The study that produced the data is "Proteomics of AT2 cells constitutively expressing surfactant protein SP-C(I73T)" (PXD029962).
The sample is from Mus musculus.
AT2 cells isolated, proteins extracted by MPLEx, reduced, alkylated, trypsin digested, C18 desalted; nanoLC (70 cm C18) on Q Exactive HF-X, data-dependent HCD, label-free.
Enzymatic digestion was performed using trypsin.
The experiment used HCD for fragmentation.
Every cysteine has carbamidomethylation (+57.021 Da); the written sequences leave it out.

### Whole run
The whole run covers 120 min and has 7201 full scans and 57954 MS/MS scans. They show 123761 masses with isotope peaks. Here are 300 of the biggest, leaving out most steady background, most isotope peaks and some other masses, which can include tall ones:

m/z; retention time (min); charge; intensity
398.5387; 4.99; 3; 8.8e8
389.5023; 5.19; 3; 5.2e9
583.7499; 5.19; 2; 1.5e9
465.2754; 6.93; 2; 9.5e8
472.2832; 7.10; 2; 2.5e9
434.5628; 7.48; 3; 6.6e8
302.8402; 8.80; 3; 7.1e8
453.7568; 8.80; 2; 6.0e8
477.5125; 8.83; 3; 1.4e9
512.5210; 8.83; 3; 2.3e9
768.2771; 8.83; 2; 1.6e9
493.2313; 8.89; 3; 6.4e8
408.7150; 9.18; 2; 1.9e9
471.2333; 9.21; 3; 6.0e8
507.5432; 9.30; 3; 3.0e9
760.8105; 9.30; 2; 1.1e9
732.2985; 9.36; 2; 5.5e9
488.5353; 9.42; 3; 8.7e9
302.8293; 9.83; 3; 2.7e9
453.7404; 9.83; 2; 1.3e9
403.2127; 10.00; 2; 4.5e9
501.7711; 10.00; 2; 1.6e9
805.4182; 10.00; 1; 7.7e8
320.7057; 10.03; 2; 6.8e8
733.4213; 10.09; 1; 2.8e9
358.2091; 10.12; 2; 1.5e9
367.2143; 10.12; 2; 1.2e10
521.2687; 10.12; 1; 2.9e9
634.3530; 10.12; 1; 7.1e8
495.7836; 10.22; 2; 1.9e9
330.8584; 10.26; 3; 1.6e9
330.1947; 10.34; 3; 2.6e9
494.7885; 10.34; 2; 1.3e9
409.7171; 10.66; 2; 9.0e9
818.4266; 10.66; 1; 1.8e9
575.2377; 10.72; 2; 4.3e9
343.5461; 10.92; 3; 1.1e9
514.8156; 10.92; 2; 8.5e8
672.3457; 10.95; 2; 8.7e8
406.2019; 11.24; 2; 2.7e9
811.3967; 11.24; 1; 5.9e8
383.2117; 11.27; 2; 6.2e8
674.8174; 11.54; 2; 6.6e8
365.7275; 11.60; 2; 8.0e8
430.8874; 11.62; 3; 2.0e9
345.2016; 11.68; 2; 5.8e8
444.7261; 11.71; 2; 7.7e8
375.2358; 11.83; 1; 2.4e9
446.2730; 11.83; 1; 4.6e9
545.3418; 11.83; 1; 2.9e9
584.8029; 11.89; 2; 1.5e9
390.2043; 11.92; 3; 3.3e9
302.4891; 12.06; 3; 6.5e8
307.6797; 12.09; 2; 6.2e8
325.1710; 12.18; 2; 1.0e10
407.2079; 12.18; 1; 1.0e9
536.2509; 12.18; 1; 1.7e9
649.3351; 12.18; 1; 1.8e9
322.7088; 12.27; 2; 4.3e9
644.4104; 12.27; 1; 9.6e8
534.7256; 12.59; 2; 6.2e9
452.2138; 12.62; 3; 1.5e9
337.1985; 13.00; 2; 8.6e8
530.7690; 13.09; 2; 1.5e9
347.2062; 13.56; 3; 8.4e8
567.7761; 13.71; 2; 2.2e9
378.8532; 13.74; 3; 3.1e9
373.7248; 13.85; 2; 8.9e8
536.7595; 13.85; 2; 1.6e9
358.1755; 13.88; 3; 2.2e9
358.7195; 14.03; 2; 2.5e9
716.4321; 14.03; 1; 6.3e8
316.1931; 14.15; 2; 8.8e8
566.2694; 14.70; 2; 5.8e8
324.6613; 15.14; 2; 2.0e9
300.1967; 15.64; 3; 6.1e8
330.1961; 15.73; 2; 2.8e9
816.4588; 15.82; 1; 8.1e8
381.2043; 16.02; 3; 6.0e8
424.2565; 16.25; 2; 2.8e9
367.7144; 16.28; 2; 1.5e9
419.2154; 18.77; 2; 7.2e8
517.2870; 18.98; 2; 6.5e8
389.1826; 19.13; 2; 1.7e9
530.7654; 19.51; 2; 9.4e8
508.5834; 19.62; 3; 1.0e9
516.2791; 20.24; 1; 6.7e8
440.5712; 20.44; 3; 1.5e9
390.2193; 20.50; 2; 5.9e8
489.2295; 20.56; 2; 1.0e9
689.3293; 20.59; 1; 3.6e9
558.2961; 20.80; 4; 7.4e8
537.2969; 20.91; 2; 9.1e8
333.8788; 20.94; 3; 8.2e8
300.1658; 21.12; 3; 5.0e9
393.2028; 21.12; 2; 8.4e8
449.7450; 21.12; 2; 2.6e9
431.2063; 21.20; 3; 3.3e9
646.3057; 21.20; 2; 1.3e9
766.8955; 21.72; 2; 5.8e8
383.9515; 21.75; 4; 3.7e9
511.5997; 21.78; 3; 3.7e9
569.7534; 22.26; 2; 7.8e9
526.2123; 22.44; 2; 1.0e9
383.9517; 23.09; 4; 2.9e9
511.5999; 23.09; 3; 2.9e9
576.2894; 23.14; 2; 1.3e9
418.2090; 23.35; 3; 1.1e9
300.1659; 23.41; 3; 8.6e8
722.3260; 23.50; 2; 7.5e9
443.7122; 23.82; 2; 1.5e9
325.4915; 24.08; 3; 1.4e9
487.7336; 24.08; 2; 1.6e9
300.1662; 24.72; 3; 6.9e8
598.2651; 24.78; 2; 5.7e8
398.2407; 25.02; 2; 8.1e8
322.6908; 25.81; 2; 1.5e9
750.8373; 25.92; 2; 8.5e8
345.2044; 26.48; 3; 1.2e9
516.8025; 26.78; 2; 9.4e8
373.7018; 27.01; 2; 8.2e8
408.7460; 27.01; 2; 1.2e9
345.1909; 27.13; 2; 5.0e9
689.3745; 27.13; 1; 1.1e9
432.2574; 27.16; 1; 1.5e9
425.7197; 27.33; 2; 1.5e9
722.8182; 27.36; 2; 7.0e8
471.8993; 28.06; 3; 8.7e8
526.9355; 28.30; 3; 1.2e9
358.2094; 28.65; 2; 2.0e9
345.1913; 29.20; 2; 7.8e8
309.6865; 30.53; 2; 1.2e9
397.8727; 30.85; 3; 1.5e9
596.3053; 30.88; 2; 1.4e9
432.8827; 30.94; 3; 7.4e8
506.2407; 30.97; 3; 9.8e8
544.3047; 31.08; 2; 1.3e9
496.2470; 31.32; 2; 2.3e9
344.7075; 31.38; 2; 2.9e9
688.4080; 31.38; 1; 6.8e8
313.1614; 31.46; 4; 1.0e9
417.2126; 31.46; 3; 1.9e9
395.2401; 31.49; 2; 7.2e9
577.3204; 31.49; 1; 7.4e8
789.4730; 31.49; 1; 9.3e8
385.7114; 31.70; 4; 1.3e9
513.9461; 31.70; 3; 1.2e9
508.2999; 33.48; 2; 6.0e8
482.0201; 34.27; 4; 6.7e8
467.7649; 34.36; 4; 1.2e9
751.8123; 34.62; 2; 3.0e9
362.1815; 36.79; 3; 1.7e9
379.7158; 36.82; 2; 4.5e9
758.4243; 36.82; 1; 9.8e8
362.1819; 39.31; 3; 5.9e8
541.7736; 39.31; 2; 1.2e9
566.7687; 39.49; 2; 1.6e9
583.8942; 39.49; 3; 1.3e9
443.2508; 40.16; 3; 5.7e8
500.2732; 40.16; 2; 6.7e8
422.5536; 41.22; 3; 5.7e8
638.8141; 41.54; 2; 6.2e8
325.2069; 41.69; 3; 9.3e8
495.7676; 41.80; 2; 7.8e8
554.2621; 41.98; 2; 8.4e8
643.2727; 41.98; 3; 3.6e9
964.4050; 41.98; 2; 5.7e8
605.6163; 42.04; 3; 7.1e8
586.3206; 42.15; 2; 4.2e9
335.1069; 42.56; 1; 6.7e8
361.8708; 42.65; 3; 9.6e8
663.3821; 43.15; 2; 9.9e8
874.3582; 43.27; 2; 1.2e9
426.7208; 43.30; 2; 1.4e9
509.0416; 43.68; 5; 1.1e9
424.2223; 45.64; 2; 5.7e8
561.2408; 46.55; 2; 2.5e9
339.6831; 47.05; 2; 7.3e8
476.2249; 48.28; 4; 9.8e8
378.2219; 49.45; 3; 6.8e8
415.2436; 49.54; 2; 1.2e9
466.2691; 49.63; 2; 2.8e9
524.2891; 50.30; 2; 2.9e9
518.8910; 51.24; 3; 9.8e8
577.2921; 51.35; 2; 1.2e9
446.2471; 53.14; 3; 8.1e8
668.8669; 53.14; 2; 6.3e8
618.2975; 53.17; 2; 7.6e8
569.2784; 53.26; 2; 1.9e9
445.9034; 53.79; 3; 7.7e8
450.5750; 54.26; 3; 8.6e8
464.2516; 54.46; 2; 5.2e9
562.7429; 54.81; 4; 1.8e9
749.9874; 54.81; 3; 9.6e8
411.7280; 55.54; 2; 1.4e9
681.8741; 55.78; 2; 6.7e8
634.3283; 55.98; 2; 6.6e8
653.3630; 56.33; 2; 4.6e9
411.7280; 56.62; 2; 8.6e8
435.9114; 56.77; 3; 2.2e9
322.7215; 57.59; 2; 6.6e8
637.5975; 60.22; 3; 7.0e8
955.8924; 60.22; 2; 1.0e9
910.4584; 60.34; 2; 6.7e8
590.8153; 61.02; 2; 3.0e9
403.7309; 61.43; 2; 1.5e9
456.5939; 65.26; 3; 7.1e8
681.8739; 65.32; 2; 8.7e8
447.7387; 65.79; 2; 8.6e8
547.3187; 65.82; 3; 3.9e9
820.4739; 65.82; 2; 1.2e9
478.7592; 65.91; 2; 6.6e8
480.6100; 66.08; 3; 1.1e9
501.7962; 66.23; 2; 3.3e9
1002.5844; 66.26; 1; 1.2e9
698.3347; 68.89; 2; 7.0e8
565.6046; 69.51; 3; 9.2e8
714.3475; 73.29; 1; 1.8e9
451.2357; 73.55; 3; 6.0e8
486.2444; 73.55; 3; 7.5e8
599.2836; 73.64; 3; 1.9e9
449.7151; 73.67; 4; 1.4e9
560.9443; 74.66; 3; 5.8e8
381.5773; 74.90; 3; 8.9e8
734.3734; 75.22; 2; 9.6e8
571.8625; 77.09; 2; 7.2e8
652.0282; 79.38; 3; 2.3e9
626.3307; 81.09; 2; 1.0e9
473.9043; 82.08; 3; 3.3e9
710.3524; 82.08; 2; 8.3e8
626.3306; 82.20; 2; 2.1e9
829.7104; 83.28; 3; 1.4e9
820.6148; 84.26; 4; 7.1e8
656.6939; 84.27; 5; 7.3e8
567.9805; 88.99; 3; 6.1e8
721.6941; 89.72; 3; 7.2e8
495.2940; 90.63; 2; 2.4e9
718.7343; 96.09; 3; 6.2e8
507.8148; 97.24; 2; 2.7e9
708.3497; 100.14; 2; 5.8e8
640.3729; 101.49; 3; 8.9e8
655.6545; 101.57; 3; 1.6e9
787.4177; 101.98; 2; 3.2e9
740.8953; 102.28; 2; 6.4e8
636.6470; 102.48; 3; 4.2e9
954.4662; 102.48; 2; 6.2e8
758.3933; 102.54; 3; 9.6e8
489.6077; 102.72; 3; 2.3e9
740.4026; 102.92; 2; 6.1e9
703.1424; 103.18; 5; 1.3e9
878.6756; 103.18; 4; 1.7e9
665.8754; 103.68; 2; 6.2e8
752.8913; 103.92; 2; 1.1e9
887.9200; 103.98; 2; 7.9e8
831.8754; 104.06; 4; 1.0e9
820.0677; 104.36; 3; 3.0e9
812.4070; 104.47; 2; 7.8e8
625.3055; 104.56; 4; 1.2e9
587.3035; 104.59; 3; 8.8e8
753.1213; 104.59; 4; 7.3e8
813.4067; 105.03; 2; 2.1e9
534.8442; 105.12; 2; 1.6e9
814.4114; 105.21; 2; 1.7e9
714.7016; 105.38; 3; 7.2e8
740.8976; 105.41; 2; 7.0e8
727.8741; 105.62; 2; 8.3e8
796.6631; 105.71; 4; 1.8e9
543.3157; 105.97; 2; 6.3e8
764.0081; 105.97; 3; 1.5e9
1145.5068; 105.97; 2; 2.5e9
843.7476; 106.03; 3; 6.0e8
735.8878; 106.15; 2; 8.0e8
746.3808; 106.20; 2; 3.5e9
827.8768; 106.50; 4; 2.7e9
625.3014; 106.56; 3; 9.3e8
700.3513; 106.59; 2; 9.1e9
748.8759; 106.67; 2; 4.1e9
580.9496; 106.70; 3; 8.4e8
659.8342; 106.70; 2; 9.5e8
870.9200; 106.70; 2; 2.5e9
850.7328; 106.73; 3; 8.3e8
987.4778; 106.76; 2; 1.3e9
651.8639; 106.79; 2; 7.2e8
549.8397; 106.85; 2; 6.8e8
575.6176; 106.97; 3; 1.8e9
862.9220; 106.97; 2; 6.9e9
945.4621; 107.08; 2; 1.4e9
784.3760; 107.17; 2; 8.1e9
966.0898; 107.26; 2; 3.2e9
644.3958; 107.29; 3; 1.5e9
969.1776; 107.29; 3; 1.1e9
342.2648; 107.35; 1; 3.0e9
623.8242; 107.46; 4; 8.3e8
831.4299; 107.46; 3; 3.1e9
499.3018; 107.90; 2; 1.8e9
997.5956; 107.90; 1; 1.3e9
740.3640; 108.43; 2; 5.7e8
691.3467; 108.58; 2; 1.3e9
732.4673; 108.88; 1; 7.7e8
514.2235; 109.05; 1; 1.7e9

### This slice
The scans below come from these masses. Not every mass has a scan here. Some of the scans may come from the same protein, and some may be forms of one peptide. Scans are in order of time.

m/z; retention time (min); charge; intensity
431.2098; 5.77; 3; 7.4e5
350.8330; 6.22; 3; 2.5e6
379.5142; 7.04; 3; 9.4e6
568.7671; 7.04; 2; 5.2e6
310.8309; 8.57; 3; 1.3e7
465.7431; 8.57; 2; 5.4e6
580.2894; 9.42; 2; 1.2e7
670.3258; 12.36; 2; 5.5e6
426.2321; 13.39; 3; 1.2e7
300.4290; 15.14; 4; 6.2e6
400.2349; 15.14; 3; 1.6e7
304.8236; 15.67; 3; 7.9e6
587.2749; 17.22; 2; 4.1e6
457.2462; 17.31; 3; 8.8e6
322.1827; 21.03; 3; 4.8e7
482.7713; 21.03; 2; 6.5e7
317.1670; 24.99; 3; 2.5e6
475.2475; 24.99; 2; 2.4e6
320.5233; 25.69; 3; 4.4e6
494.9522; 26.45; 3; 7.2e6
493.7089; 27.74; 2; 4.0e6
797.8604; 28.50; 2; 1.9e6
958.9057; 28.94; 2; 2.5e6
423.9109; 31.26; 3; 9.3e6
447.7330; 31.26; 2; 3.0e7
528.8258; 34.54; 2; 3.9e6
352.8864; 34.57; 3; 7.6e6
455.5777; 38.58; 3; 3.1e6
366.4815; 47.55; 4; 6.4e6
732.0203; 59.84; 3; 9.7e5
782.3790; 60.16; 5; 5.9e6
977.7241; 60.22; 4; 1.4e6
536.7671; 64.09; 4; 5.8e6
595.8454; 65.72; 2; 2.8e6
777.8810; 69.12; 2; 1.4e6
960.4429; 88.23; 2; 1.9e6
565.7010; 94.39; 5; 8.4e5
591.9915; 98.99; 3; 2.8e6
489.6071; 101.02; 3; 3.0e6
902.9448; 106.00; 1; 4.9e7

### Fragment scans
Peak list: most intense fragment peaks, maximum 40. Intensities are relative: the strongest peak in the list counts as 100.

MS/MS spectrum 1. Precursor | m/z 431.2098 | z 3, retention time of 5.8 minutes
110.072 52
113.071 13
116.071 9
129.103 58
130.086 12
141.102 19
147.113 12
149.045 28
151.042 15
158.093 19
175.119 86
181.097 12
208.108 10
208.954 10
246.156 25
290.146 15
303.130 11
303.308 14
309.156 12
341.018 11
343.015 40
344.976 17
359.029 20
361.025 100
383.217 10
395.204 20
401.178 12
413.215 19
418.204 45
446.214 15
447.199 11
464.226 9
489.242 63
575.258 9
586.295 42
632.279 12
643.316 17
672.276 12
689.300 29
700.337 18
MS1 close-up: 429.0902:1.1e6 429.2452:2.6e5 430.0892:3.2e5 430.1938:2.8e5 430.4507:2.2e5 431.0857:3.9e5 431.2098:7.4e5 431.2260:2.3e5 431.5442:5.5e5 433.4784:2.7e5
Fragment assignments: 175.119 [y1 +R], 290.146 [y2 +D], 418.204 [y3 +Q], 489.242 [y4 +A], 586.295 [y5 +P], 643.316 [y6 +G], 700.337 [y7 +G], 464.226 [b4], 158.093 [y1-NH3], 401.178 [y3-NH3], 208.108 [b2-H2O], 309.156 [b3-H2O], 446.214 [b4-H2O], 447.199 [b4-NH3], 575.258 [b5-NH3], 632.279 [b6-NH3], 689.300 [b7-NH3], 110.072 [imm. H]
Call: QPTHQGGPAQDR [0.99]
Protein: Superkiller complex protein 2 (Skic2, Q6NZR5)

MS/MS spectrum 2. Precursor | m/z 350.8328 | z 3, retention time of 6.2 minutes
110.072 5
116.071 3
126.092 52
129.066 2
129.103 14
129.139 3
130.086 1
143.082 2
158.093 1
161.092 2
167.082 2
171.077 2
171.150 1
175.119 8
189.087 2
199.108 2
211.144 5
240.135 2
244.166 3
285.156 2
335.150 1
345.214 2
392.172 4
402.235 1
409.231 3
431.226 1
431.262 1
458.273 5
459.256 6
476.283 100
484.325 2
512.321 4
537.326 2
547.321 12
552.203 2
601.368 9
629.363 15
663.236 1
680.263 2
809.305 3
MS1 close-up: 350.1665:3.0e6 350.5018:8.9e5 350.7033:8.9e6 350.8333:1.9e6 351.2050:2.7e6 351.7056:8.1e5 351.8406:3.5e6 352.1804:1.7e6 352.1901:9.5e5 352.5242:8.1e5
Fragment assignments: 175.119 [y1 +R], 335.150 [y2 +C], 392.172 [y3 +G], 552.203 [y4 +C], 680.263 [y5 +Q], 809.305 [y6 +E], 158.093 [y1-NH3], 663.236 [y5-NH3]
Call: LKEQCGCR [0.90]
Protein: UDP-glucose 4-epimerase (Gale, Q8R059)

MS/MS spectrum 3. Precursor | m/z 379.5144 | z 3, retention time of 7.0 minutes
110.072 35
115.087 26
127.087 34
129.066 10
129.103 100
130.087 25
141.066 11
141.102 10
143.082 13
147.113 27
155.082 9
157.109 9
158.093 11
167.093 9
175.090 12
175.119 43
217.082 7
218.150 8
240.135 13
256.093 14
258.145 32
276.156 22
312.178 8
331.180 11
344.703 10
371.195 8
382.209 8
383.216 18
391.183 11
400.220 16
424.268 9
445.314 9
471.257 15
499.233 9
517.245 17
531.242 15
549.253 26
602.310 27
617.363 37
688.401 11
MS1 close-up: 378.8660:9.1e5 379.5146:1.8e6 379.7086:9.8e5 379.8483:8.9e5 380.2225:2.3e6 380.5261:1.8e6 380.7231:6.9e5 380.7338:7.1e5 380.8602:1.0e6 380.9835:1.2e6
Fragment assignments: 147.113 [y1 +K], 276.156 [y2 +E], 391.183 [y3 +D], 549.253 [y5 +GT], 331.180 [b3 +KAM], 517.245 [b5 +EG], 129.103 [y1-H2O], 130.087 [y1-NH3], 258.145 [y2-H2O], 531.242 [y5-H2O], 499.233 [b5-H2O]
Call: KAMEGAGTDEK [0.99]
Protein: Annexin A6 (Anxa6, P14824)

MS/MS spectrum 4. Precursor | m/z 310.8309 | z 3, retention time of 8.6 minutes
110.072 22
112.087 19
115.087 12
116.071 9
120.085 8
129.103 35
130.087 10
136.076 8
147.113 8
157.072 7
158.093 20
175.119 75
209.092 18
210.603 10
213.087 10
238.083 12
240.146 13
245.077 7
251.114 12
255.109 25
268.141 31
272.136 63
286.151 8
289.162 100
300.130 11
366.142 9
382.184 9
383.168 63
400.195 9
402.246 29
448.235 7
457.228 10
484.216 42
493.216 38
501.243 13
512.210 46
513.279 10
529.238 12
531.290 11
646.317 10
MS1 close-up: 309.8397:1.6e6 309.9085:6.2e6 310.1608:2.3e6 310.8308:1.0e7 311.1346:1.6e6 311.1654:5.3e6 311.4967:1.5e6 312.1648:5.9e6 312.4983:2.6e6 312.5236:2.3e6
Fragment assignments: 175.119 [y1 +R], 289.162 [y2 +N], 402.246 [y3 +L], 531.290 [y4 +E], 646.317 [y5 +D], 400.195 [b3 +QRD], 529.238 [b4 +E], 158.093 [y1-NH3], 272.136 [y2-NH3], 513.279 [y4-H2O], 268.141 [b2-NH3], 382.184 [b3-H2O], 383.168 [b3-NH3], 512.210 [b4-NH3], 501.243 [a4], 245.077 [int DE], 112.087 [imm. R-NH3]
Call: QRDELNR [0.99]
Protein: Platelet-activating factor acetylhydrolase IB subunit beta (Pafah1b1, P63005)

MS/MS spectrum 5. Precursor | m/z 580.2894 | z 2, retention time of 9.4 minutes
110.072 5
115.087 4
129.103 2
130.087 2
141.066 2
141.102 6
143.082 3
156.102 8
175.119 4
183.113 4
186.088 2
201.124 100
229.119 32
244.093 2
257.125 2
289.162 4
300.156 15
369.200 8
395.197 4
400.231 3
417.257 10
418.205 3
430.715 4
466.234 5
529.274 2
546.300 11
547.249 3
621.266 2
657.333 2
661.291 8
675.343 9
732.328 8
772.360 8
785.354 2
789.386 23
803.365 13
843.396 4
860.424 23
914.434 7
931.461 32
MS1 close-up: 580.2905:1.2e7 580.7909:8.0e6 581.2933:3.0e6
Fragment assignments: 417.257 [y3 +NRK], 546.300 [y4 +E], 675.343 [y5 +E], 789.386 [y6 +N], 395.197 [y6++], 860.424 [y7 +A], 430.715 [y7++], 931.461 [y8 +A], 466.234 [y8++], 229.119 [b2 +DI], 300.156 [b3 +A], 129.103 [y1-H2O], 130.087 [y1-NH3], 400.231 [y3-NH3], 529.274 [y4-NH3], 657.333 [y5-H2O], 772.360 [y6-NH3], 843.396 [y7-NH3], 914.434 [y8-NH3], 201.124 [a2], 115.087 [int AA-CO], 143.082 [int AA], 186.088 [int AN], 244.093 [int NE], 257.125 [int AAN]
Call: DIAANEENRK [0.99]
Protein: Adapter Sh3bgrl (Sh3bgrl, Q9JJU8)

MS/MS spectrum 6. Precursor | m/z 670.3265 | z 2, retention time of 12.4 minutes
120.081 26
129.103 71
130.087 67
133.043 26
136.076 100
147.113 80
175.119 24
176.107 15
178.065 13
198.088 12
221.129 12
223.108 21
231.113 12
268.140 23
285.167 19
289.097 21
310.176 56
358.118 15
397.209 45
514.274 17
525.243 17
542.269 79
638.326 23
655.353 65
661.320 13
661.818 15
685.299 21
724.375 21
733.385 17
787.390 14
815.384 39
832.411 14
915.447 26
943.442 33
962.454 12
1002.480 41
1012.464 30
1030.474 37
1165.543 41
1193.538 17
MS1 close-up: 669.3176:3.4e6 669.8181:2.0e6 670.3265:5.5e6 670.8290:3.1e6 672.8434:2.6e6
Fragment assignments: 147.113 [y1 +K], 310.176 [y2 +Y], 397.209 [y3 +S], 685.299 [y5 +CQ], 285.167 [b2 +QR], 542.269 [b4 +QE], 655.353 [b5 +I], 815.384 [b6 +C], 943.442 [b7 +Q], 1030.474 [b8 +S], 1193.538 [b9 +Y], 129.103 [y1-H2O], 130.087 [y1-NH3], 268.140 [b2-NH3], 525.243 [b4-NH3], 638.326 [b5-NH3], 1012.464 [b8-H2O], 514.274 [a4], 787.390 [a6], 915.447 [a7], 1002.480 [a8], 1165.543 [a9], 661.320 [precursor-H2O++], 661.818 [precursor-NH3++], 289.097 [int CQ], 133.043 [imm. C(cam)], 136.076 [imm. Y]
Call: QRQEICQSYK [0.99]
Protein: a variant or close relative of Annexin A6 (Anxa6, P14824)

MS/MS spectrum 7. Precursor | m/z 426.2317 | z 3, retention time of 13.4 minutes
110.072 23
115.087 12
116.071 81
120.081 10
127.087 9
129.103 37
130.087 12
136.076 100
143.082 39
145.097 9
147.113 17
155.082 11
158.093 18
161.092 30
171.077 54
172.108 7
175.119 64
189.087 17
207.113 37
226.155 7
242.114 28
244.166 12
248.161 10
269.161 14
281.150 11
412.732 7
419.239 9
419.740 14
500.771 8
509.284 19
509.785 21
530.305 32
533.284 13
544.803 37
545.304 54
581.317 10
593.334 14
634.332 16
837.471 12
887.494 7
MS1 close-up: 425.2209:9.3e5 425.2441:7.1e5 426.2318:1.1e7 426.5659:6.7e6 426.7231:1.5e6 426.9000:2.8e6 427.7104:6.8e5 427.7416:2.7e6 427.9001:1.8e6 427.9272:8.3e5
Fragment assignments: 175.119 [y1 +R], 530.305 [y5], 509.284 [y9++], 544.803 [y10++ +A], 189.087 [b2 +ST], 158.093 [y1-NH3], 837.471 [y8-NH3], 419.239 [y8-NH3++], 500.771 [y9-NH3++], 171.077 [b2-H2O], 242.114 [b3-H2O], 161.092 [a2], 127.087 [int PG-CO], 155.082 [int PG], 581.317 [int PGR(me)GAQ], 136.076 [imm. Y], 509.785 [y9++ isotope]
Call: STAYPGR(me)GAQVR [0.40]; alternatively anything else [0.60]
Protein: Keratin, type II cytoskeletal 7 (Krt7, Q9DCV7) (or a close relative), if the peptide is right

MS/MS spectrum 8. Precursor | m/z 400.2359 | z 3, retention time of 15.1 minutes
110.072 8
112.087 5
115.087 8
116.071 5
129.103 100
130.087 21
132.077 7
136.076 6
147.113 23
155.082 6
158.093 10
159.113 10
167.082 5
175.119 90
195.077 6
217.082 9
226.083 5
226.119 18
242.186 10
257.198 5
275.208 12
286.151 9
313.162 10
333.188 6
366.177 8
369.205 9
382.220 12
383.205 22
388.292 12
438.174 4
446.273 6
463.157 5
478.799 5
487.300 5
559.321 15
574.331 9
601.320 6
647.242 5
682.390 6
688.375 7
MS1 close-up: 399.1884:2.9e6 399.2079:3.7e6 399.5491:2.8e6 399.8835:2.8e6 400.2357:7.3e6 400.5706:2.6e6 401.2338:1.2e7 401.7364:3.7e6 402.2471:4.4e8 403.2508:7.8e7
Fragment assignments: 147.113 [y1 +K], 275.208 [y2 +K], 388.292 [y3 +L], 478.799 [y8++], 129.103 [y1-H2O], 130.087 [y1-NH3], 257.198 [y2-H2O], 226.083 [b2-NH3], 112.087 [imm. R-NH3]
Call: NQDRPSLLKK [0.90]
Protein: Ceramide synthase 2 (Cers2, Q924Z4)

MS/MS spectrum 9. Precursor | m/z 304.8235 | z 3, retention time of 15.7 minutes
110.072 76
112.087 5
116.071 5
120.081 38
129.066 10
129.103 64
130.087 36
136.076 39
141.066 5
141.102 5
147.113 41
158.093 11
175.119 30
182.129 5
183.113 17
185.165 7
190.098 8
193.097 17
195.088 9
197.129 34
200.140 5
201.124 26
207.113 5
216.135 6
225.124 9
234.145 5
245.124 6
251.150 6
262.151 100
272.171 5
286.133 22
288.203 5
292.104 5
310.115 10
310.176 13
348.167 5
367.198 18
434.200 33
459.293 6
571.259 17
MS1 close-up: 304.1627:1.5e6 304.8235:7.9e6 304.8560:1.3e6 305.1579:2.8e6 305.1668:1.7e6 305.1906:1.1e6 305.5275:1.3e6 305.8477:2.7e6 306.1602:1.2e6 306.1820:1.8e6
Fragment assignments: 175.119 [y1 +R], 262.151 [y2 +S], 434.200 [y4 +GD], 571.259 [y5 +H], 286.133 [y5++], 158.093 [y1-NH3], 245.124 [y2-NH3], 201.124 [a2], 195.088 [int HG], 251.150 [int LH], 310.115 [int HGD], 110.072 [imm. H], 112.087 [imm. R-NH3]
Call: LDLHGDSR [0.99]
Protein: Carboxylesterase 1E (Ces1e, Q64176)

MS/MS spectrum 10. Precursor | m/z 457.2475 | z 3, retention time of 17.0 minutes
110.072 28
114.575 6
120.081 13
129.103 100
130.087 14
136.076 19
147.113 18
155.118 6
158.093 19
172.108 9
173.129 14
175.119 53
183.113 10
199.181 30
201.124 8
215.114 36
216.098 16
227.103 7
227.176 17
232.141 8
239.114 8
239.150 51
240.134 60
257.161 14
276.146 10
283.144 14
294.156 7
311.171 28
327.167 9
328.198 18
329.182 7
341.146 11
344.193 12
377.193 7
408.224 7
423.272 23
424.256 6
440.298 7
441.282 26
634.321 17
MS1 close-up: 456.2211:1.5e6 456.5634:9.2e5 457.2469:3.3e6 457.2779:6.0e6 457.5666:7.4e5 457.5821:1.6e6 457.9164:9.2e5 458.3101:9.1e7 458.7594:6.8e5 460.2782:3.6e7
Fragment assignments: 147.113 [y1 +K], 408.224 [y3 +NF], 634.321 [y5 +PE], 294.156 [b3 +GVH], 130.087 [y1-NH3], 276.146 [b3-H2O], 377.193 [b4-H2O], 129.103 [a2], 341.146 [int NPE], 110.072 [imm. H], 120.081 [imm. F]
Call: GVHTVKNPENFK [0.90]
Protein: Lysosome-associated membrane glycoprotein 2 (Lamp2, P17047)

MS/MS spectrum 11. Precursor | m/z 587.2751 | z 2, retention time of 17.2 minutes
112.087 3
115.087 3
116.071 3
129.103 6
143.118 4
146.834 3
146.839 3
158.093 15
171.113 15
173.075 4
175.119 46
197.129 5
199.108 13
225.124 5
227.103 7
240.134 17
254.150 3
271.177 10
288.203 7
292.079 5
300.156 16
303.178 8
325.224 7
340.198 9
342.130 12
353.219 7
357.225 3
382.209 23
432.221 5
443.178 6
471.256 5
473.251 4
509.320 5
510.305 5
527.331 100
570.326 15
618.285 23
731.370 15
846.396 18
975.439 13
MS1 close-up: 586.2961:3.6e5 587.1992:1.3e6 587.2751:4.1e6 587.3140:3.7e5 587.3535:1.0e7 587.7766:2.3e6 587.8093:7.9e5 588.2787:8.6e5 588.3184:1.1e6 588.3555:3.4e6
Fragment assignments: 175.119 [y1 +R], 303.178 [y2 +Q], 432.221 [y3 +E], 618.285 [y5 +GE], 731.370 [y6 +I], 846.396 [y7 +D], 975.439 [y8 +E], 199.108 [b2 +TP], 443.178 [b4 +ED], 158.093 [y1-NH3], 171.113 [a2], 300.156 [a3], 227.103 [int PE], 342.130 [int PED], 112.087 [imm. R-NH3]
Call: TPEDIGEEQR [0.99]
Protein: Pleckstrin homology-like domain family B member 2 (Phldb2, Q8K1N2)

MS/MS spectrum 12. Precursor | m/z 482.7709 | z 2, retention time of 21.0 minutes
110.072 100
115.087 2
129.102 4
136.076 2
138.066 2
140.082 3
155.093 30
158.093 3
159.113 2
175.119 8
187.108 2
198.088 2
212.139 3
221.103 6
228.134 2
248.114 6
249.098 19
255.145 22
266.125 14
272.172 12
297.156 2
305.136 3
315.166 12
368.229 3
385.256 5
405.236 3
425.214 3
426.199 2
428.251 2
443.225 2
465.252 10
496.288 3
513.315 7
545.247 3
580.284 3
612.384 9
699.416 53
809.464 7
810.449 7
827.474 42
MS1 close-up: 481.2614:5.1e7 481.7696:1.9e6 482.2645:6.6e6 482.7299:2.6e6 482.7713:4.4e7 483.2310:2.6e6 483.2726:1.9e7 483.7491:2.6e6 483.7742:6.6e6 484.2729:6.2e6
Fragment assignments: 175.119 [y1 +R], 272.172 [y2 +P], 385.256 [y3 +L], 513.315 [y4 +Q], 612.384 [y5 +V], 699.416 [y6 +S], 827.474 [y7 +Q], 266.125 [b2 +HQ], 580.284 [b5 +SVQ], 158.093 [y1-NH3], 255.145 [y2-NH3], 368.229 [y3-NH3], 496.288 [y4-NH3], 809.464 [y7-H2O], 810.449 [y7-NH3], 405.236 [y7-H2O++], 248.114 [b2-H2O], 249.098 [b2-NH3], 159.113 [int SV-CO], 187.108 [int SV], 228.134 [int VQ], 297.156 [int QSV-H2O], 315.166 [int QSV], 428.251 [int SVQL], 443.225 [int QSVQ], 110.072 [imm. H]
Call: HQSVQLPR [0.99]
Protein: Polypyrimidine tract-binding protein 1 (Ptbp1, P17225)

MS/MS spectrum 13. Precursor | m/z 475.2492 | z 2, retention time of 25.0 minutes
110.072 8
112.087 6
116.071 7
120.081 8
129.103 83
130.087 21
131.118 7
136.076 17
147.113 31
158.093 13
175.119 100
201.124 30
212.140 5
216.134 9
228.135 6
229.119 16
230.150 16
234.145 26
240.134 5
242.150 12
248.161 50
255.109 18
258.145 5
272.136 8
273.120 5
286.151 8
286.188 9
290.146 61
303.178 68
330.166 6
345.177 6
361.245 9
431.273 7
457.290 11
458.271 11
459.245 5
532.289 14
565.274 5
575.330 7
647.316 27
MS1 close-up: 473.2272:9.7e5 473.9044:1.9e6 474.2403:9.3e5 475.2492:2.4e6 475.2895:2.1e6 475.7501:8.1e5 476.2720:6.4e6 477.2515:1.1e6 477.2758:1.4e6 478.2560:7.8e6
Fragment assignments: 175.119 [y1 +R], 303.178 [y2 +Q], 565.274 [y4 +FD], 272.136 [b2 +DR], 532.289 [b4 +LF], 647.316 [b5 +D], 158.093 [y1-NH3], 286.151 [y2-NH3], 255.109 [b2-NH3], 112.087 [imm. R-NH3], 120.081 [imm. F]
Call: DRLFDQR [0.99]
Protein: Peptidyl-prolyl cis-trans isomerase FKBP4 (Fkbp4, P30416)

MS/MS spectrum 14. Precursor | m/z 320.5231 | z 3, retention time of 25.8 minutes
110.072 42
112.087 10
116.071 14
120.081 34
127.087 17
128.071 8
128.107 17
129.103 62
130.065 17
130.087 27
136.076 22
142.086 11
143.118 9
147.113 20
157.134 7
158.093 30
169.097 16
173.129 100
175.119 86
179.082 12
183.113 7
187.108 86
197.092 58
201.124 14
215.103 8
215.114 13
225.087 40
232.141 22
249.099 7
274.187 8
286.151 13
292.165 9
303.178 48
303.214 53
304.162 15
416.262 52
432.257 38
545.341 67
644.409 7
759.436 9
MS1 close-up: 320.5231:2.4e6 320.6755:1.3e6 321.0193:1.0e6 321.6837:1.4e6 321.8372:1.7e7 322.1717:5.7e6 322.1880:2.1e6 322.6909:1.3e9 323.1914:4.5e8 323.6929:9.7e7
Fragment assignments: 175.119 [y1 +R], 303.214 [y2 +K], 432.257 [y3 +E], 545.341 [y4 +I], 644.409 [y5 +V], 759.436 [y6 +D], 201.124 [b2 +SI], 158.093 [y1-NH3], 183.113 [b2-H2O], 173.129 [a2], 112.087 [imm. R-NH3]
Call: SIDVIEKR [0.99]
Protein: Nuclear autoantigenic sperm protein (Nasp, Q99MD9)

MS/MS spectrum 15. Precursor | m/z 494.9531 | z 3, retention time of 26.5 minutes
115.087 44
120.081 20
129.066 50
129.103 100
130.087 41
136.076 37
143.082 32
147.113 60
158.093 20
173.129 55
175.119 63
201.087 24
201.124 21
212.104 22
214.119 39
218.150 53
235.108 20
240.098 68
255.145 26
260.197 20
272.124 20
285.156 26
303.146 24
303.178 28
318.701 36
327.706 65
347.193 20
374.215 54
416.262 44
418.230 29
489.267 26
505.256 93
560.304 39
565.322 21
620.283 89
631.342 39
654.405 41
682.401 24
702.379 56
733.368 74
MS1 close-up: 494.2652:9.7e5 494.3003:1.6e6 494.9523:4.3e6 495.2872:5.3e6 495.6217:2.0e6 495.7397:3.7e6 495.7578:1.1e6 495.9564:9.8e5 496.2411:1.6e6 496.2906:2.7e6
Fragment assignments: 147.113 [y1 +K], 218.150 [y2 +A], 347.193 [y3 +E], 418.230 [y4 +A], 489.267 [y5 +A], 560.304 [y6 +A], 631.342 [y7 +A], 702.379 [y8 +A], 682.401 [b7], 129.103 [y1-H2O], 130.087 [y1-NH3], 201.124 [y2-NH3], 565.322 [b6-H2O], 654.405 [a7], 214.119 [int AAA], 272.124 [int AAE], 285.156 [int AAAA]
Call: GRKPGSVVAAAAAEAK [0.99]
Protein: Methyl-CpG-binding protein 2 (Mecp2, Q9Z2D6)

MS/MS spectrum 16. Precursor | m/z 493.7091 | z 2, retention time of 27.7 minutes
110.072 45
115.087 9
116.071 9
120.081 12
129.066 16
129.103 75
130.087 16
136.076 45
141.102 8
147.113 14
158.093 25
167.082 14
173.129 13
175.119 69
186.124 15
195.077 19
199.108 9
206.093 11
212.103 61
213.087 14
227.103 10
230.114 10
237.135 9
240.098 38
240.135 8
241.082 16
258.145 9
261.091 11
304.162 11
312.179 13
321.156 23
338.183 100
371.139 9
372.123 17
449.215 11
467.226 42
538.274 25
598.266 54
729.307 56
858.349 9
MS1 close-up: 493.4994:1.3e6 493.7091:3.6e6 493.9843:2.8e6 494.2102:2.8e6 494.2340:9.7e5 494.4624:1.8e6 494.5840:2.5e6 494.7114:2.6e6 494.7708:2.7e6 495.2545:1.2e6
Fragment assignments: 175.119 [y1 +R], 338.183 [y2 +Y], 467.226 [y3 +E], 598.266 [y4 +M], 729.307 [y5 +M], 858.349 [y6 +E], 158.093 [y1-NH3], 321.156 [y2-NH3], 449.215 [y3-H2O], 240.098 [b2-H2O], 241.082 [b2-NH3], 371.139 [b3-H2O], 372.123 [b3-NH3], 230.114 [a2], 261.091 [int EM], 136.076 [imm. Y]
Call: QEMMEYR [0.99]
Protein: Desmin (Des, P31001)

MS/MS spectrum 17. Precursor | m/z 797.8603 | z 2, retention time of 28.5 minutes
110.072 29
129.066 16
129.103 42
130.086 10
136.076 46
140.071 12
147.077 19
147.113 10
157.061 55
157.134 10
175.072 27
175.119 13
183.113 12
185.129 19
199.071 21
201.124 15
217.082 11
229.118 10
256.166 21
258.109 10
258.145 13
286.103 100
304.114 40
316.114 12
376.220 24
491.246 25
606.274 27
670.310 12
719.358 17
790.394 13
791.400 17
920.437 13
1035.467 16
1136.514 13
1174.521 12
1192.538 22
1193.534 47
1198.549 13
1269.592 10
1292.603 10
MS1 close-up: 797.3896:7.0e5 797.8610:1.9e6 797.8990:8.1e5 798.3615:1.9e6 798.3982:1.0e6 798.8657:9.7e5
Fragment assignments: 147.113 [y1 +K], 376.220 [y3 +TQ], 491.246 [y4 +D], 606.274 [y5 +D], 719.358 [y6 +L], 790.394 [y7 +A], 1192.538 [y11], 175.072 [b2 +SS], 304.114 [b3 +E], 129.103 [y1-H2O], 130.086 [y1-NH3], 258.145 [y2-NH3], 1174.521 [y11-H2O], 157.061 [b2-H2O], 286.103 [b3-H2O], 147.077 [a2], 157.134 [int AL-CO], 185.129 [int AL], 199.071 [int SE-H2O], 201.124 [int EV-CO], 217.082 [int SE], 229.118 [int EV], 316.114 [int DEA]
Call: SSEVGTDEALDDTQK [0.99]
Protein: STE20-like serine/threonine-protein kinase (Slk, O54988)

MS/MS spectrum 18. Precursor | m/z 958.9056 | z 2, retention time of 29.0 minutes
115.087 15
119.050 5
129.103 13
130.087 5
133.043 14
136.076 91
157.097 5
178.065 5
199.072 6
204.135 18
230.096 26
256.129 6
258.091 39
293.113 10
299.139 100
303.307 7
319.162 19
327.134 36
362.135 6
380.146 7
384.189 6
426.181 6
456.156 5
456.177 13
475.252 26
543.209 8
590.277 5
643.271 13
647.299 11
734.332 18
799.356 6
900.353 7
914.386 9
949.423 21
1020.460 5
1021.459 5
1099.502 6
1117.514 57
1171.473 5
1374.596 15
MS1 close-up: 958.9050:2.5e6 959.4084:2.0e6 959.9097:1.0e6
Fragment assignments: 204.135 [y2 +GK], 319.162 [y3 +D], 475.252 [y5 +GV], 590.277 [y6 +D], 647.299 [y7 +G], 734.332 [y8 +S], 949.423 [y10 +SQ], 1020.460 [y11 +A], 1117.514 [y12 +P], 1374.596 [y14 +PC], 327.134 [b2 +YY], 456.177 [b3 +E], 543.209 [b4 +S], 129.103 [y1-H2O], 130.087 [y1-NH3], 1099.502 [y12-H2O], 299.139 [a2], 157.097 [int GV], 230.096 [int PC-CO], 256.129 [int PAS], 258.091 [int PC], 293.113 [int YE], 362.135 [int YES-H2O], 380.146 [int YES], 384.189 [int PASQ], 426.181 [int PCPA], 133.043 [imm. C(cam)], 136.076 [imm. Y], 1021.459 [y11 isotope]
Call: YYESPCPASQSGDGVDGK [0.99]
Protein: Interleukin-33 (Il33, Q8BVZ5)

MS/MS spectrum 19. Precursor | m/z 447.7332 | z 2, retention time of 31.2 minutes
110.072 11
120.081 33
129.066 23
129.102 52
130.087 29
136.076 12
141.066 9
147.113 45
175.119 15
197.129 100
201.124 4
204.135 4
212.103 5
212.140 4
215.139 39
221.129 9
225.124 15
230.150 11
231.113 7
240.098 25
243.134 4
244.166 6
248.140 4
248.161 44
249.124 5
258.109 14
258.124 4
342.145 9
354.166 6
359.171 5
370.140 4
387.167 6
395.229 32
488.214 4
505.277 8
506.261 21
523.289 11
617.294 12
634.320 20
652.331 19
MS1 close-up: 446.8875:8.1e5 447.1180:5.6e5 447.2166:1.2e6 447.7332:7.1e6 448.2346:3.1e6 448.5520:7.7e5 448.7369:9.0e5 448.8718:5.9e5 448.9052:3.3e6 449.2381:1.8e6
Fragment assignments: 147.113 [y1 +K], 248.161 [y2 +T], 395.229 [y3 +F], 523.289 [y4 +Q], 652.331 [y5 +E], 243.134 [b2 +EL], 129.102 [y1-H2O], 130.087 [y1-NH3], 230.150 [y2-H2O], 505.277 [y4-H2O], 506.261 [y4-NH3], 634.320 [y5-H2O], 225.124 [b2-H2O], 354.166 [b3-H2O], 215.139 [a2], 221.129 [int FT-CO], 231.113 [int FT-H2O], 240.098 [int EQ-H2O], 249.124 [int FT], 258.109 [int EQ], 120.081 [imm. F]
Call: ELEQFTK [0.99]
Protein: NADH dehydrogenase [ubiquinone] 1 beta subcomplex subunit 10 (Ndufb10, Q9DCS9)

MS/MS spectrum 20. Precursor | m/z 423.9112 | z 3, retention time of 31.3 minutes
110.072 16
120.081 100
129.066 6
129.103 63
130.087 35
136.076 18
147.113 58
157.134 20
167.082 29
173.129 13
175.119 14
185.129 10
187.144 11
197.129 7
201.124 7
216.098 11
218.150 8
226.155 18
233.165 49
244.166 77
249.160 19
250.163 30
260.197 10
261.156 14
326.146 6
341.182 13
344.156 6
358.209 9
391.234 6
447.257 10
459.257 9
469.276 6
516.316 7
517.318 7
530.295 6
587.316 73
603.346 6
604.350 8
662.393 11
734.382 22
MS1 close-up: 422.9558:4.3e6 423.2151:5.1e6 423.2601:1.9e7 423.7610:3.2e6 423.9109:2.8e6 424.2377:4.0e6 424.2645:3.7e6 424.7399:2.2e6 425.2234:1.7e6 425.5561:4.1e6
Relative to scan 15, this peptide measures about 213.13 Da lighter. Recurring here: scan 15's y1 and y2. Moved by the same mass: that scan's b7 to 469.276 (b5 here).
Fragment assignments: 147.113 [y1 +K], 218.150 [y2 +A], 226.155 [b2 +KP], 469.276 [b5 +GSV], 391.234 [b9++], 129.103 [y1-H2O], 130.087 [y1-NH3], 201.124 [y2-NH3]
Call: KPGSVVAAAAAEAK [0.90]
Protein: Methyl-CpG-binding protein 2 (Mecp2, Q9Z2D6)

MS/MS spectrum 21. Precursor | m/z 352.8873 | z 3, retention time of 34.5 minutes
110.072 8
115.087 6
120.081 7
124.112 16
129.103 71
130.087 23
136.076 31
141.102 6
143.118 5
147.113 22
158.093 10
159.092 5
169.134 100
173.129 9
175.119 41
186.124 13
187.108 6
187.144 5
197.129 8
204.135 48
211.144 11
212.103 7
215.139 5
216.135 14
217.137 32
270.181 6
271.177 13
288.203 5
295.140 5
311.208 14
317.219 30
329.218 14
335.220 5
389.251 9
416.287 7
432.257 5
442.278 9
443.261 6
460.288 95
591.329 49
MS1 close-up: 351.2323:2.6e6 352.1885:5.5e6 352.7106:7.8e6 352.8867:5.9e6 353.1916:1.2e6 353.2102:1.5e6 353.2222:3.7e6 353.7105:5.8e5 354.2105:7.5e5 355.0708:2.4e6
Fragment assignments: 147.113 [y1 +K], 204.135 [y2 +G], 317.219 [y3 +L], 416.287 [y4 +V], 216.135 [b2 +SK], 329.218 [b3 +L], 129.103 [y1-H2O], 130.087 [y1-NH3], 186.124 [y2-H2O], 187.108 [y2-NH3], 311.208 [b3-H2O], 270.181 [int VLG]
Call: SKLPNTVLGK [0.99]
Protein: EH domain-containing protein 1 (Ehd1, Q9WVK4)

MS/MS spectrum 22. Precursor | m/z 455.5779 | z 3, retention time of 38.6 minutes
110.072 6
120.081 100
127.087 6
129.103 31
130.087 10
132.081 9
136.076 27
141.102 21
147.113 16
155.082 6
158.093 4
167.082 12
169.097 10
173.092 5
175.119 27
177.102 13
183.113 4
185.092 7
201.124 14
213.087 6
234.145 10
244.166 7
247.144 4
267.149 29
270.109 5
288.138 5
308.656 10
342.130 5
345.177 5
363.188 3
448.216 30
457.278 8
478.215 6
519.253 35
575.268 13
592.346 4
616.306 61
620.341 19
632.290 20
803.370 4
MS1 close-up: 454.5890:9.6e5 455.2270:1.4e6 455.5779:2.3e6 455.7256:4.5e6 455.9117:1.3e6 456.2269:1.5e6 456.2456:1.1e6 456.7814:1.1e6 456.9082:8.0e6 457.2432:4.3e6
Fragment assignments: 147.113 [y1 +K], 234.145 [y2 +S], 363.188 [y3 +E], 478.215 [y4 +D], 575.268 [y5 +P], 288.138 [y5++], 632.290 [y6 +G], 457.278 [b5], 620.341 [b6 +Y], 129.103 [y1-H2O], 130.087 [y1-NH3], 345.177 [y3-H2O], 173.092 [y3-H2O++], 183.113 [b2-NH3], 592.346 [a6], 270.109 [int GPD], 342.130 [int PDE], 136.076 [imm. Y]
Call: KALSGYLGPDESK [0.75]; alternatively anything else [0.25]

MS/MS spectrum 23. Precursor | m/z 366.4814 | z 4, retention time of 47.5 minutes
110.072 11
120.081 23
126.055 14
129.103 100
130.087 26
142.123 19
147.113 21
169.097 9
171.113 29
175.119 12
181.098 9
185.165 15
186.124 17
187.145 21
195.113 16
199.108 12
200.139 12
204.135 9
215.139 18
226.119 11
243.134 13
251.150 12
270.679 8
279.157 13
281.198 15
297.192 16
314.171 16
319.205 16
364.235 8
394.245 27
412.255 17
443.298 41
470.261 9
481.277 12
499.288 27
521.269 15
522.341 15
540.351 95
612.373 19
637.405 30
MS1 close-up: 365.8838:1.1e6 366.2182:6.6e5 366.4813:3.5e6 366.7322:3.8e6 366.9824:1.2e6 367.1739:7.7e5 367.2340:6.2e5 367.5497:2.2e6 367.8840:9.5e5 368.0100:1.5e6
Fragment assignments: 147.113 [y1 +K], 443.298 [y4 +PAK], 540.351 [y5 +P], 270.679 [y5++], 637.405 [y6 +P], 319.205 [y6++], 186.124 [b2 +GK], 499.288 [b5 +LEA], 612.373 [b6 +I], 129.103 [y1-H2O], 130.087 [y1-NH3], 169.097 [b2-NH3], 281.198 [b3-H2O], 481.277 [b5-H2O], 171.113 [int TP-CO], 181.098 [int TP-H2O], 187.145 [int IT-CO], 195.113 [int PP], 199.108 [int TP], 200.139 [int AK], 215.139 [int IT], 243.134 [int LE], 297.192 [int PAK], 314.171 [int LEA], 394.245 [int PPAK]
Call: GKLEAIITPPPAKK [0.99]
Protein: Core histone macro-H2A.1 (Macroh2a1, Q9QZQ8)

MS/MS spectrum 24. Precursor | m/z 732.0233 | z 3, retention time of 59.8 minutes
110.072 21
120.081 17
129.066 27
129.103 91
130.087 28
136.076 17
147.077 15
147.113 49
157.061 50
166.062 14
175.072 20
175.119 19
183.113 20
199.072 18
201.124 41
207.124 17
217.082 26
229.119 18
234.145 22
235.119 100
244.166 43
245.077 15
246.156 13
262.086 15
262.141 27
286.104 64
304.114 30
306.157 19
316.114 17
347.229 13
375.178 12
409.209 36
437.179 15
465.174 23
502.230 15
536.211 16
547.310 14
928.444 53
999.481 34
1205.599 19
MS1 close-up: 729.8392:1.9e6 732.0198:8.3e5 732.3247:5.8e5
Relative to scan 17, this peptide measures about 599.34 Da heavier. The peaks in common include that scan's b2, b3 and y1. Shifted by that mass: scan 17's y5 to 1205.599 (y11 here).
Fragment assignments: 147.113 [y1 +K], 234.145 [y2 +S], 347.229 [y3 +L], 547.310 [y5 +AE], 1205.599 [y11], 175.072 [b2 +SS], 304.114 [b3 +E], 129.103 [y1-H2O], 130.087 [y1-NH3], 157.061 [b2-H2O], 286.104 [b3-H2O], 147.077 [a2], 316.114 [int DEA]
Call: SSEVGTDEALDDTQKAAELSK [0.90]
Protein: STE20-like serine/threonine-protein kinase (Slk, O54988)

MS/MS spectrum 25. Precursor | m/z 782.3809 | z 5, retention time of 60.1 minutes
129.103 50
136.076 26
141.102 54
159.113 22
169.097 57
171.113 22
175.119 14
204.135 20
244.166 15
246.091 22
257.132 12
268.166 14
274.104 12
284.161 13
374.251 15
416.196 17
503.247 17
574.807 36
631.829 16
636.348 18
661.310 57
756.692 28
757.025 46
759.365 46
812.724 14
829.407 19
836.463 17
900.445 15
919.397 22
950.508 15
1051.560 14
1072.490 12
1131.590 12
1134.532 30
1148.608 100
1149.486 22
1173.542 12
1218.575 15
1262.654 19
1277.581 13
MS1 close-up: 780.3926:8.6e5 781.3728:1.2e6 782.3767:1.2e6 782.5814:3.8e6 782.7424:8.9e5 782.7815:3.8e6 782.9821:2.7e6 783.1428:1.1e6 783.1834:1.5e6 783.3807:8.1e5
Fragment assignments: 204.135 [y2 +GK], 759.365 [y7], 919.397 [y8 +C], 1149.486 [y10 +TE], 1277.581 [y11 +K], 1134.532 [y20++], 756.692 [y20+++], 1218.575 [y22++ +PA], 812.724 [y22+++], 503.247 [b5], 829.407 [b9], 900.445 [b10 +A], 1072.490 [b12 +GD], 1173.542 [b13 +T], 129.103 [y1-H2O], 268.166 [int VPA], 274.104 [int GDT], 284.161 [int SVP], 757.025 [y20+++ isotope]
Call: TKGDTPASAAGDTLSVPAPAVQHEDTIKTECPNTNEGK [0.90]
Protein: a variant or close relative of MICOS complex subunit Mic60 (Immt, Q8CAQ8)

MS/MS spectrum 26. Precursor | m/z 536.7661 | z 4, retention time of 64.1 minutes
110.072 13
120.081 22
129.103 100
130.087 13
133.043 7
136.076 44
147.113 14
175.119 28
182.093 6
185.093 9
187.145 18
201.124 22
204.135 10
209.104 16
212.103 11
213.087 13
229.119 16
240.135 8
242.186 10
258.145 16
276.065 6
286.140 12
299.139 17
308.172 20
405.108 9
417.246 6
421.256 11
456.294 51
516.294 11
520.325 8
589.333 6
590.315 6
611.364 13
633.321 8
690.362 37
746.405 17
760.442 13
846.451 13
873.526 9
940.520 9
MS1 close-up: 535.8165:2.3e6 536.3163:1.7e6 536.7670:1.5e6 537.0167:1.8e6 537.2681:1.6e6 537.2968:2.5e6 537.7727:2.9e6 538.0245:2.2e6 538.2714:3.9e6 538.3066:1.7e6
Fragment assignments: 175.119 [y1 +R], 611.364 [y5], 940.520 [y8 +TDI], 110.072 [imm. H], 133.043 [imm. C(cam)]
Call: KPTDGASSSNCVTDISHLVR [0.60]; alternatively anything else [0.40]
Protein: Nuclear autoantigenic sperm protein (Nasp, Q99MD9), if the peptide is right

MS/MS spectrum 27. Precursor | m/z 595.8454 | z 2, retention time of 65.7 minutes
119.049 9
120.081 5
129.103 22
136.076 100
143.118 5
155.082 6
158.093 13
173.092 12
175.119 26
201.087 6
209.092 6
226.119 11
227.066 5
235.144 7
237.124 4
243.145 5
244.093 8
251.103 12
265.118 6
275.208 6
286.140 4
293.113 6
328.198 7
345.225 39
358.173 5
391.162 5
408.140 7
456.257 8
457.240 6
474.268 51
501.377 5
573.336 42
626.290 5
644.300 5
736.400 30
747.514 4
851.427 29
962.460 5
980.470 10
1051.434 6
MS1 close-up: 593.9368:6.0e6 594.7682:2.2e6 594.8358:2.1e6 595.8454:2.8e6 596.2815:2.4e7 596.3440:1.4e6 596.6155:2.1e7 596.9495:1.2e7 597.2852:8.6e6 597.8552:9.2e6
Fragment assignments: 275.208 [y2 +KK], 501.377 [y4 +LL], 747.514 [y6 +FV], 201.087 [b2 +AE], 129.103 [y1-H2O], 173.092 [a2], 120.081 [imm. F]
Call: AENEFVLLKK [0.70]; alternatively anything else [0.30]
Protein: Keratin, type II cytoskeletal 7 (Krt7, Q9DCV7) (or a close relative), if the peptide is right

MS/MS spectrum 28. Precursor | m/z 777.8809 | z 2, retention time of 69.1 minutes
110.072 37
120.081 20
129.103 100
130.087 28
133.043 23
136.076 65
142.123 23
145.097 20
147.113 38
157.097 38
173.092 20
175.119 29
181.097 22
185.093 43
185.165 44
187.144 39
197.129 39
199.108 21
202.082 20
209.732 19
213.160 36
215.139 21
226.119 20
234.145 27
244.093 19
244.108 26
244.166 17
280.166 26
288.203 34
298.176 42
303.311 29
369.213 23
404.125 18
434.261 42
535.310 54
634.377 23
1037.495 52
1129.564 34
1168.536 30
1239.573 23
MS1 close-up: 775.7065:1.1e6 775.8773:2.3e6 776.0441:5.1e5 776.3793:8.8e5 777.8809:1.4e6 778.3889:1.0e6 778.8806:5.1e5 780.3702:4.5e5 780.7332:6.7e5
Fragment assignments: 147.113 [y1 +K], 234.145 [y2 +S], 434.261 [y4 +SL], 535.310 [y5 +T], 634.377 [y6 +V], 1037.495 [y9 +CNE], 1168.536 [y10 +M], 1239.573 [y11 +A], 215.139 [b2 +LT], 129.103 [y1-H2O], 130.087 [y1-NH3], 197.129 [b2-H2O], 298.176 [b3-H2O], 369.213 [b4-H2O], 187.144 [a2], 404.125 [int CNE], 133.043 [imm. C(cam)]
Call: LTTAMCNEVTSLSK [0.99]
Protein: Protein Noxp20 (Fam114a1, Q9D281)

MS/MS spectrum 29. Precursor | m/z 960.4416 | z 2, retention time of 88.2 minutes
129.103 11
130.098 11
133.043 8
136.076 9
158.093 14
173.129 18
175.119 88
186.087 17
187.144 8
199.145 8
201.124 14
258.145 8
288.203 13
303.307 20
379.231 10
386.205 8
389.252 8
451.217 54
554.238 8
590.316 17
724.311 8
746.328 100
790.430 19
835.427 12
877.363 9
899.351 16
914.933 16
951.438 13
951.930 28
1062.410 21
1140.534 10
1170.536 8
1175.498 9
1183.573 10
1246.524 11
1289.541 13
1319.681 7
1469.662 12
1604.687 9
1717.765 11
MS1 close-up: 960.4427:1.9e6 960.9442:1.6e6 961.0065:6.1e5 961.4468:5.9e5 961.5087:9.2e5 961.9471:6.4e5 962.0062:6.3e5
Fragment assignments: 175.119 [y1 +R], 288.203 [y2 +L], 389.252 [y3 +T], 1170.536 [y9], 1469.662 [y12 +GQN], 201.124 [b2 +LS], 451.217 [b4 +LD(na)], 1140.534 [b10], 158.093 [y1-NH3], 877.363 [y7-NH3], 173.129 [a2], 951.438 [precursor-H2O++], 951.930 [precursor-NH3++], 186.087 [int GQ], 133.043 [imm. C(cam)], 136.076 [imm. Y]
Call: LSLDGQNIYNACCTLR with a sodium ion in place of a proton (+21.982 Da); the site is not settled [0.40]; alternatively anything else [0.60]
Protein: Polypyrimidine tract-binding protein 1 (Ptbp1, P17225), if the peptide is right

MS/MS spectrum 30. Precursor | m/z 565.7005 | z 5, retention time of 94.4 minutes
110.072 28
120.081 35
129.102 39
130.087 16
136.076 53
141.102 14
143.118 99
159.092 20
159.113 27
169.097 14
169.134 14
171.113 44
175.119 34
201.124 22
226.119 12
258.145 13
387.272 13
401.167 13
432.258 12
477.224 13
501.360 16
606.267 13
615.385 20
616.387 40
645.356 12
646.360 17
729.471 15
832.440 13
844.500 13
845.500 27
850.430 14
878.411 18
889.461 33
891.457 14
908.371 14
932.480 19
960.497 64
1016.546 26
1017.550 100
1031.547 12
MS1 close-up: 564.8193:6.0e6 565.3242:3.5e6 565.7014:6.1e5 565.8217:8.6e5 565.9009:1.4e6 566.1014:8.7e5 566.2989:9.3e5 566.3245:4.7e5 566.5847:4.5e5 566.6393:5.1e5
Fragment assignments: 432.258 [y3 +REK], 932.480 [y8], 1031.547 [y9 +V], 171.113 [b2 +AV], 129.102 [y1-H2O], 130.087 [y1-NH3], 258.145 [y2-H2O], 143.118 [a2], 110.072 [imm. H]
Call: AVATLQGEGLSVTGIVCHVGKAEDREK [0.60]; alternatively anything else [0.40]
Protein: Dehydrogenase/reductase SDR family member 4 (Dhrs4, Q99LB2), if the peptide is right

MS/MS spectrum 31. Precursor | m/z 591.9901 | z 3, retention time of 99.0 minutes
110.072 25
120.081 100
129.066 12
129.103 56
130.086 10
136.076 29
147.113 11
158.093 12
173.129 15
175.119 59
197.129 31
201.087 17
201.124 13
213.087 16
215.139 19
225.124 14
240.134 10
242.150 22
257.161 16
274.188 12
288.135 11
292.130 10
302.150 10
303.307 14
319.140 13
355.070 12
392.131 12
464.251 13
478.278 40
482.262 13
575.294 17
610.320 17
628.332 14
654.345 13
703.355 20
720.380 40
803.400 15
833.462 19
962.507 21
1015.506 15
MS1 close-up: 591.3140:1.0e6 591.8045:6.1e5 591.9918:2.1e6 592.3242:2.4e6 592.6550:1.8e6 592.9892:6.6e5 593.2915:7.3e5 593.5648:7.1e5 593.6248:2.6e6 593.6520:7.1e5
Fragment assignments: 175.119 [y1 +R], 274.188 [y2 +V], 478.278 [y4 +GF], 720.380 [y6 +QN], 833.462 [y7 +L], 962.507 [y8 +E], 628.332 [b5], 158.093 [y1-NH3], 257.161 [y2-NH3], 575.294 [y5-NH3], 703.355 [y6-NH3], 225.124 [b2-H2O], 482.262 [b4-H2O], 610.320 [b5-H2O], 215.139 [a2], 201.087 [int AE], 242.150 [int QL], 319.140 [int NGF], 120.081 [imm. F]
Call: ELKEQLAELQNGFVR [0.99]
Protein: Golgin subfamily A member 2 (Golga2, Q921M4)

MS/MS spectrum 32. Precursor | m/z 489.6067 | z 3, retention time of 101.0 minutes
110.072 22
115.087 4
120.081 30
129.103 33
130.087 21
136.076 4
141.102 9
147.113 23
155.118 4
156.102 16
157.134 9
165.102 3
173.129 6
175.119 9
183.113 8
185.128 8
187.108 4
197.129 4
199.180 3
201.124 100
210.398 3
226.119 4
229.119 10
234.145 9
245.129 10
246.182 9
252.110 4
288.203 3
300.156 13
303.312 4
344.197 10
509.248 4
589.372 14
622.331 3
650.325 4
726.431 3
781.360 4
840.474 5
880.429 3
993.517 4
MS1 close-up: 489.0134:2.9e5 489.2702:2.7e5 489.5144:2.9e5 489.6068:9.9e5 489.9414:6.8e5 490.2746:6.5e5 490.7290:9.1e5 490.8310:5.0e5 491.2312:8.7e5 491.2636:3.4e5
Fragment assignments: 147.113 [y1 +K], 246.182 [y2 +V], 173.129 [y3++ +V], 589.372 [y5 +PF], 726.431 [y6 +H], 840.474 [y7 +N], 229.119 [b2 +DI], 129.103 [y1-H2O], 130.087 [y1-NH3], 201.124 [a2], 157.134 [int LA-CO], 185.128 [int LA], 245.129 [int PF], 252.110 [int NH], 300.156 [int LAD], 344.197 [int PFV], 110.072 [imm. H], 120.081 [imm. F]
Call: DILADVNHPFVVK [0.98]
Protein: Ribosomal protein S6 kinase alpha-1 (Rps6ka1, P18653)

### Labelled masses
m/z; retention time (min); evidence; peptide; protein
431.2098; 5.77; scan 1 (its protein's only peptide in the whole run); QPTHQGGPAQDR; Skic2 (rests on one peptide)
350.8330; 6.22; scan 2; LKEQCGCR; Gale
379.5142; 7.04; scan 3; KAMEGAGTDEK; Anxa6
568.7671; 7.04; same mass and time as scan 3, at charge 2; KAMEGAGTDEK; Anxa6
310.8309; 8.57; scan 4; QRDELNR; Pafah1b1
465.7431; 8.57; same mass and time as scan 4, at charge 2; QRDELNR; Pafah1b1
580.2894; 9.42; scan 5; DIAANEENRK; Sh3bgrl
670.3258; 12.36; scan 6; QRQEICQSYK; a variant or close relative of Anxa6
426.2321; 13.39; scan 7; STAYPGR(me)GAQVR (only a guess); Krt7 (or a close relative), if the peptide is right
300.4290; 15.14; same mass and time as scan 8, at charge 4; NQDRPSLLKK; Cers2
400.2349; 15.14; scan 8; NQDRPSLLKK; Cers2
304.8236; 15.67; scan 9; LDLHGDSR; Ces1e
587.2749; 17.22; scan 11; TPEDIGEEQR; Phldb2
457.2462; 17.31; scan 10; GVHTVKNPENFK; Lamp2
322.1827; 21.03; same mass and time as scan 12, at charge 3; HQSVQLPR; Ptbp1
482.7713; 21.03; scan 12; HQSVQLPR; Ptbp1
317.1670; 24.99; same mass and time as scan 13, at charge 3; DRLFDQR; Fkbp4
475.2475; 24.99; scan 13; DRLFDQR; Fkbp4
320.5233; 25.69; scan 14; SIDVIEKR; Nasp
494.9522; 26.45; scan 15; GRKPGSVVAAAAAEAK; Mecp2
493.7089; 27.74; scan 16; QEMMEYR; Des
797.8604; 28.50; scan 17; SSEVGTDEALDDTQK; Slk
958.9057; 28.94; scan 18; YYESPCPASQSGDGVDGK; Il33
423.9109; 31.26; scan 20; KPGSVVAAAAAEAK; Mecp2
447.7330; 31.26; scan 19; ELEQFTK; Ndufb10
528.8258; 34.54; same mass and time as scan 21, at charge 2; SKLPNTVLGK; Ehd1
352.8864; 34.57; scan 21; SKLPNTVLGK; Ehd1
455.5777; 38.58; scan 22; KALSGYLGPDESK (uncertain); -
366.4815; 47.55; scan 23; GKLEAIITPPPAKK; Macroh2a1
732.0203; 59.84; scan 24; SSEVGTDEALDDTQKAAELSK; Slk
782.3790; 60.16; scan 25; TKGDTPASAAGDTLSVPAPAVQHEDTIKTECPNTNEGK; a variant or close relative of Immt
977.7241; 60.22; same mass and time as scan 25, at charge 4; TKGDTPASAAGDTLSVPAPAVQHEDTIKTECPNTNEGK; a variant or close relative of Immt
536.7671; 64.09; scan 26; KPTDGASSSNCVTDISHLVR (uncertain); Nasp, if the peptide is right
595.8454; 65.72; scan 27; AENEFVLLKK (uncertain); Krt7 (or a close relative), if the peptide is right
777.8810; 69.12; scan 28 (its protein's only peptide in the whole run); LTTAMCNEVTSLSK; Fam114a1 (rests on one peptide)
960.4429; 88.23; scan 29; LSLDGQNIYNACCTLR + a sodium ion in place of a proton (+21.982 Da) (site open) (only a guess); Ptbp1, if the peptide is right
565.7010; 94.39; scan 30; AVATLQGEGLSVTGIVCHVGKAEDREK (uncertain); Dhrs4, if the peptide is right
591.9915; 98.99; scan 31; ELKEQLAELQNGFVR; Golga2
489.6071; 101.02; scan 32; DILADVNHPFVVK; Rps6ka1
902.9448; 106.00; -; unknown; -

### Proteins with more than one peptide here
- Scans 3 and 6: 2 peptides of Annexin A6 (Anxa6, P14824) or of its close relatives.
- Scans 15 and 20: 2 peptides of Methyl-CpG-binding protein 2 (Mecp2, Q9Z2D6). These scans cover residues 269-284 of its 484 residues.
- Scans 17 and 24: 2 peptides of STE20-like serine/threonine-protein kinase (Slk, O54988). These scans cover residues 542-562 of its 1233 residues.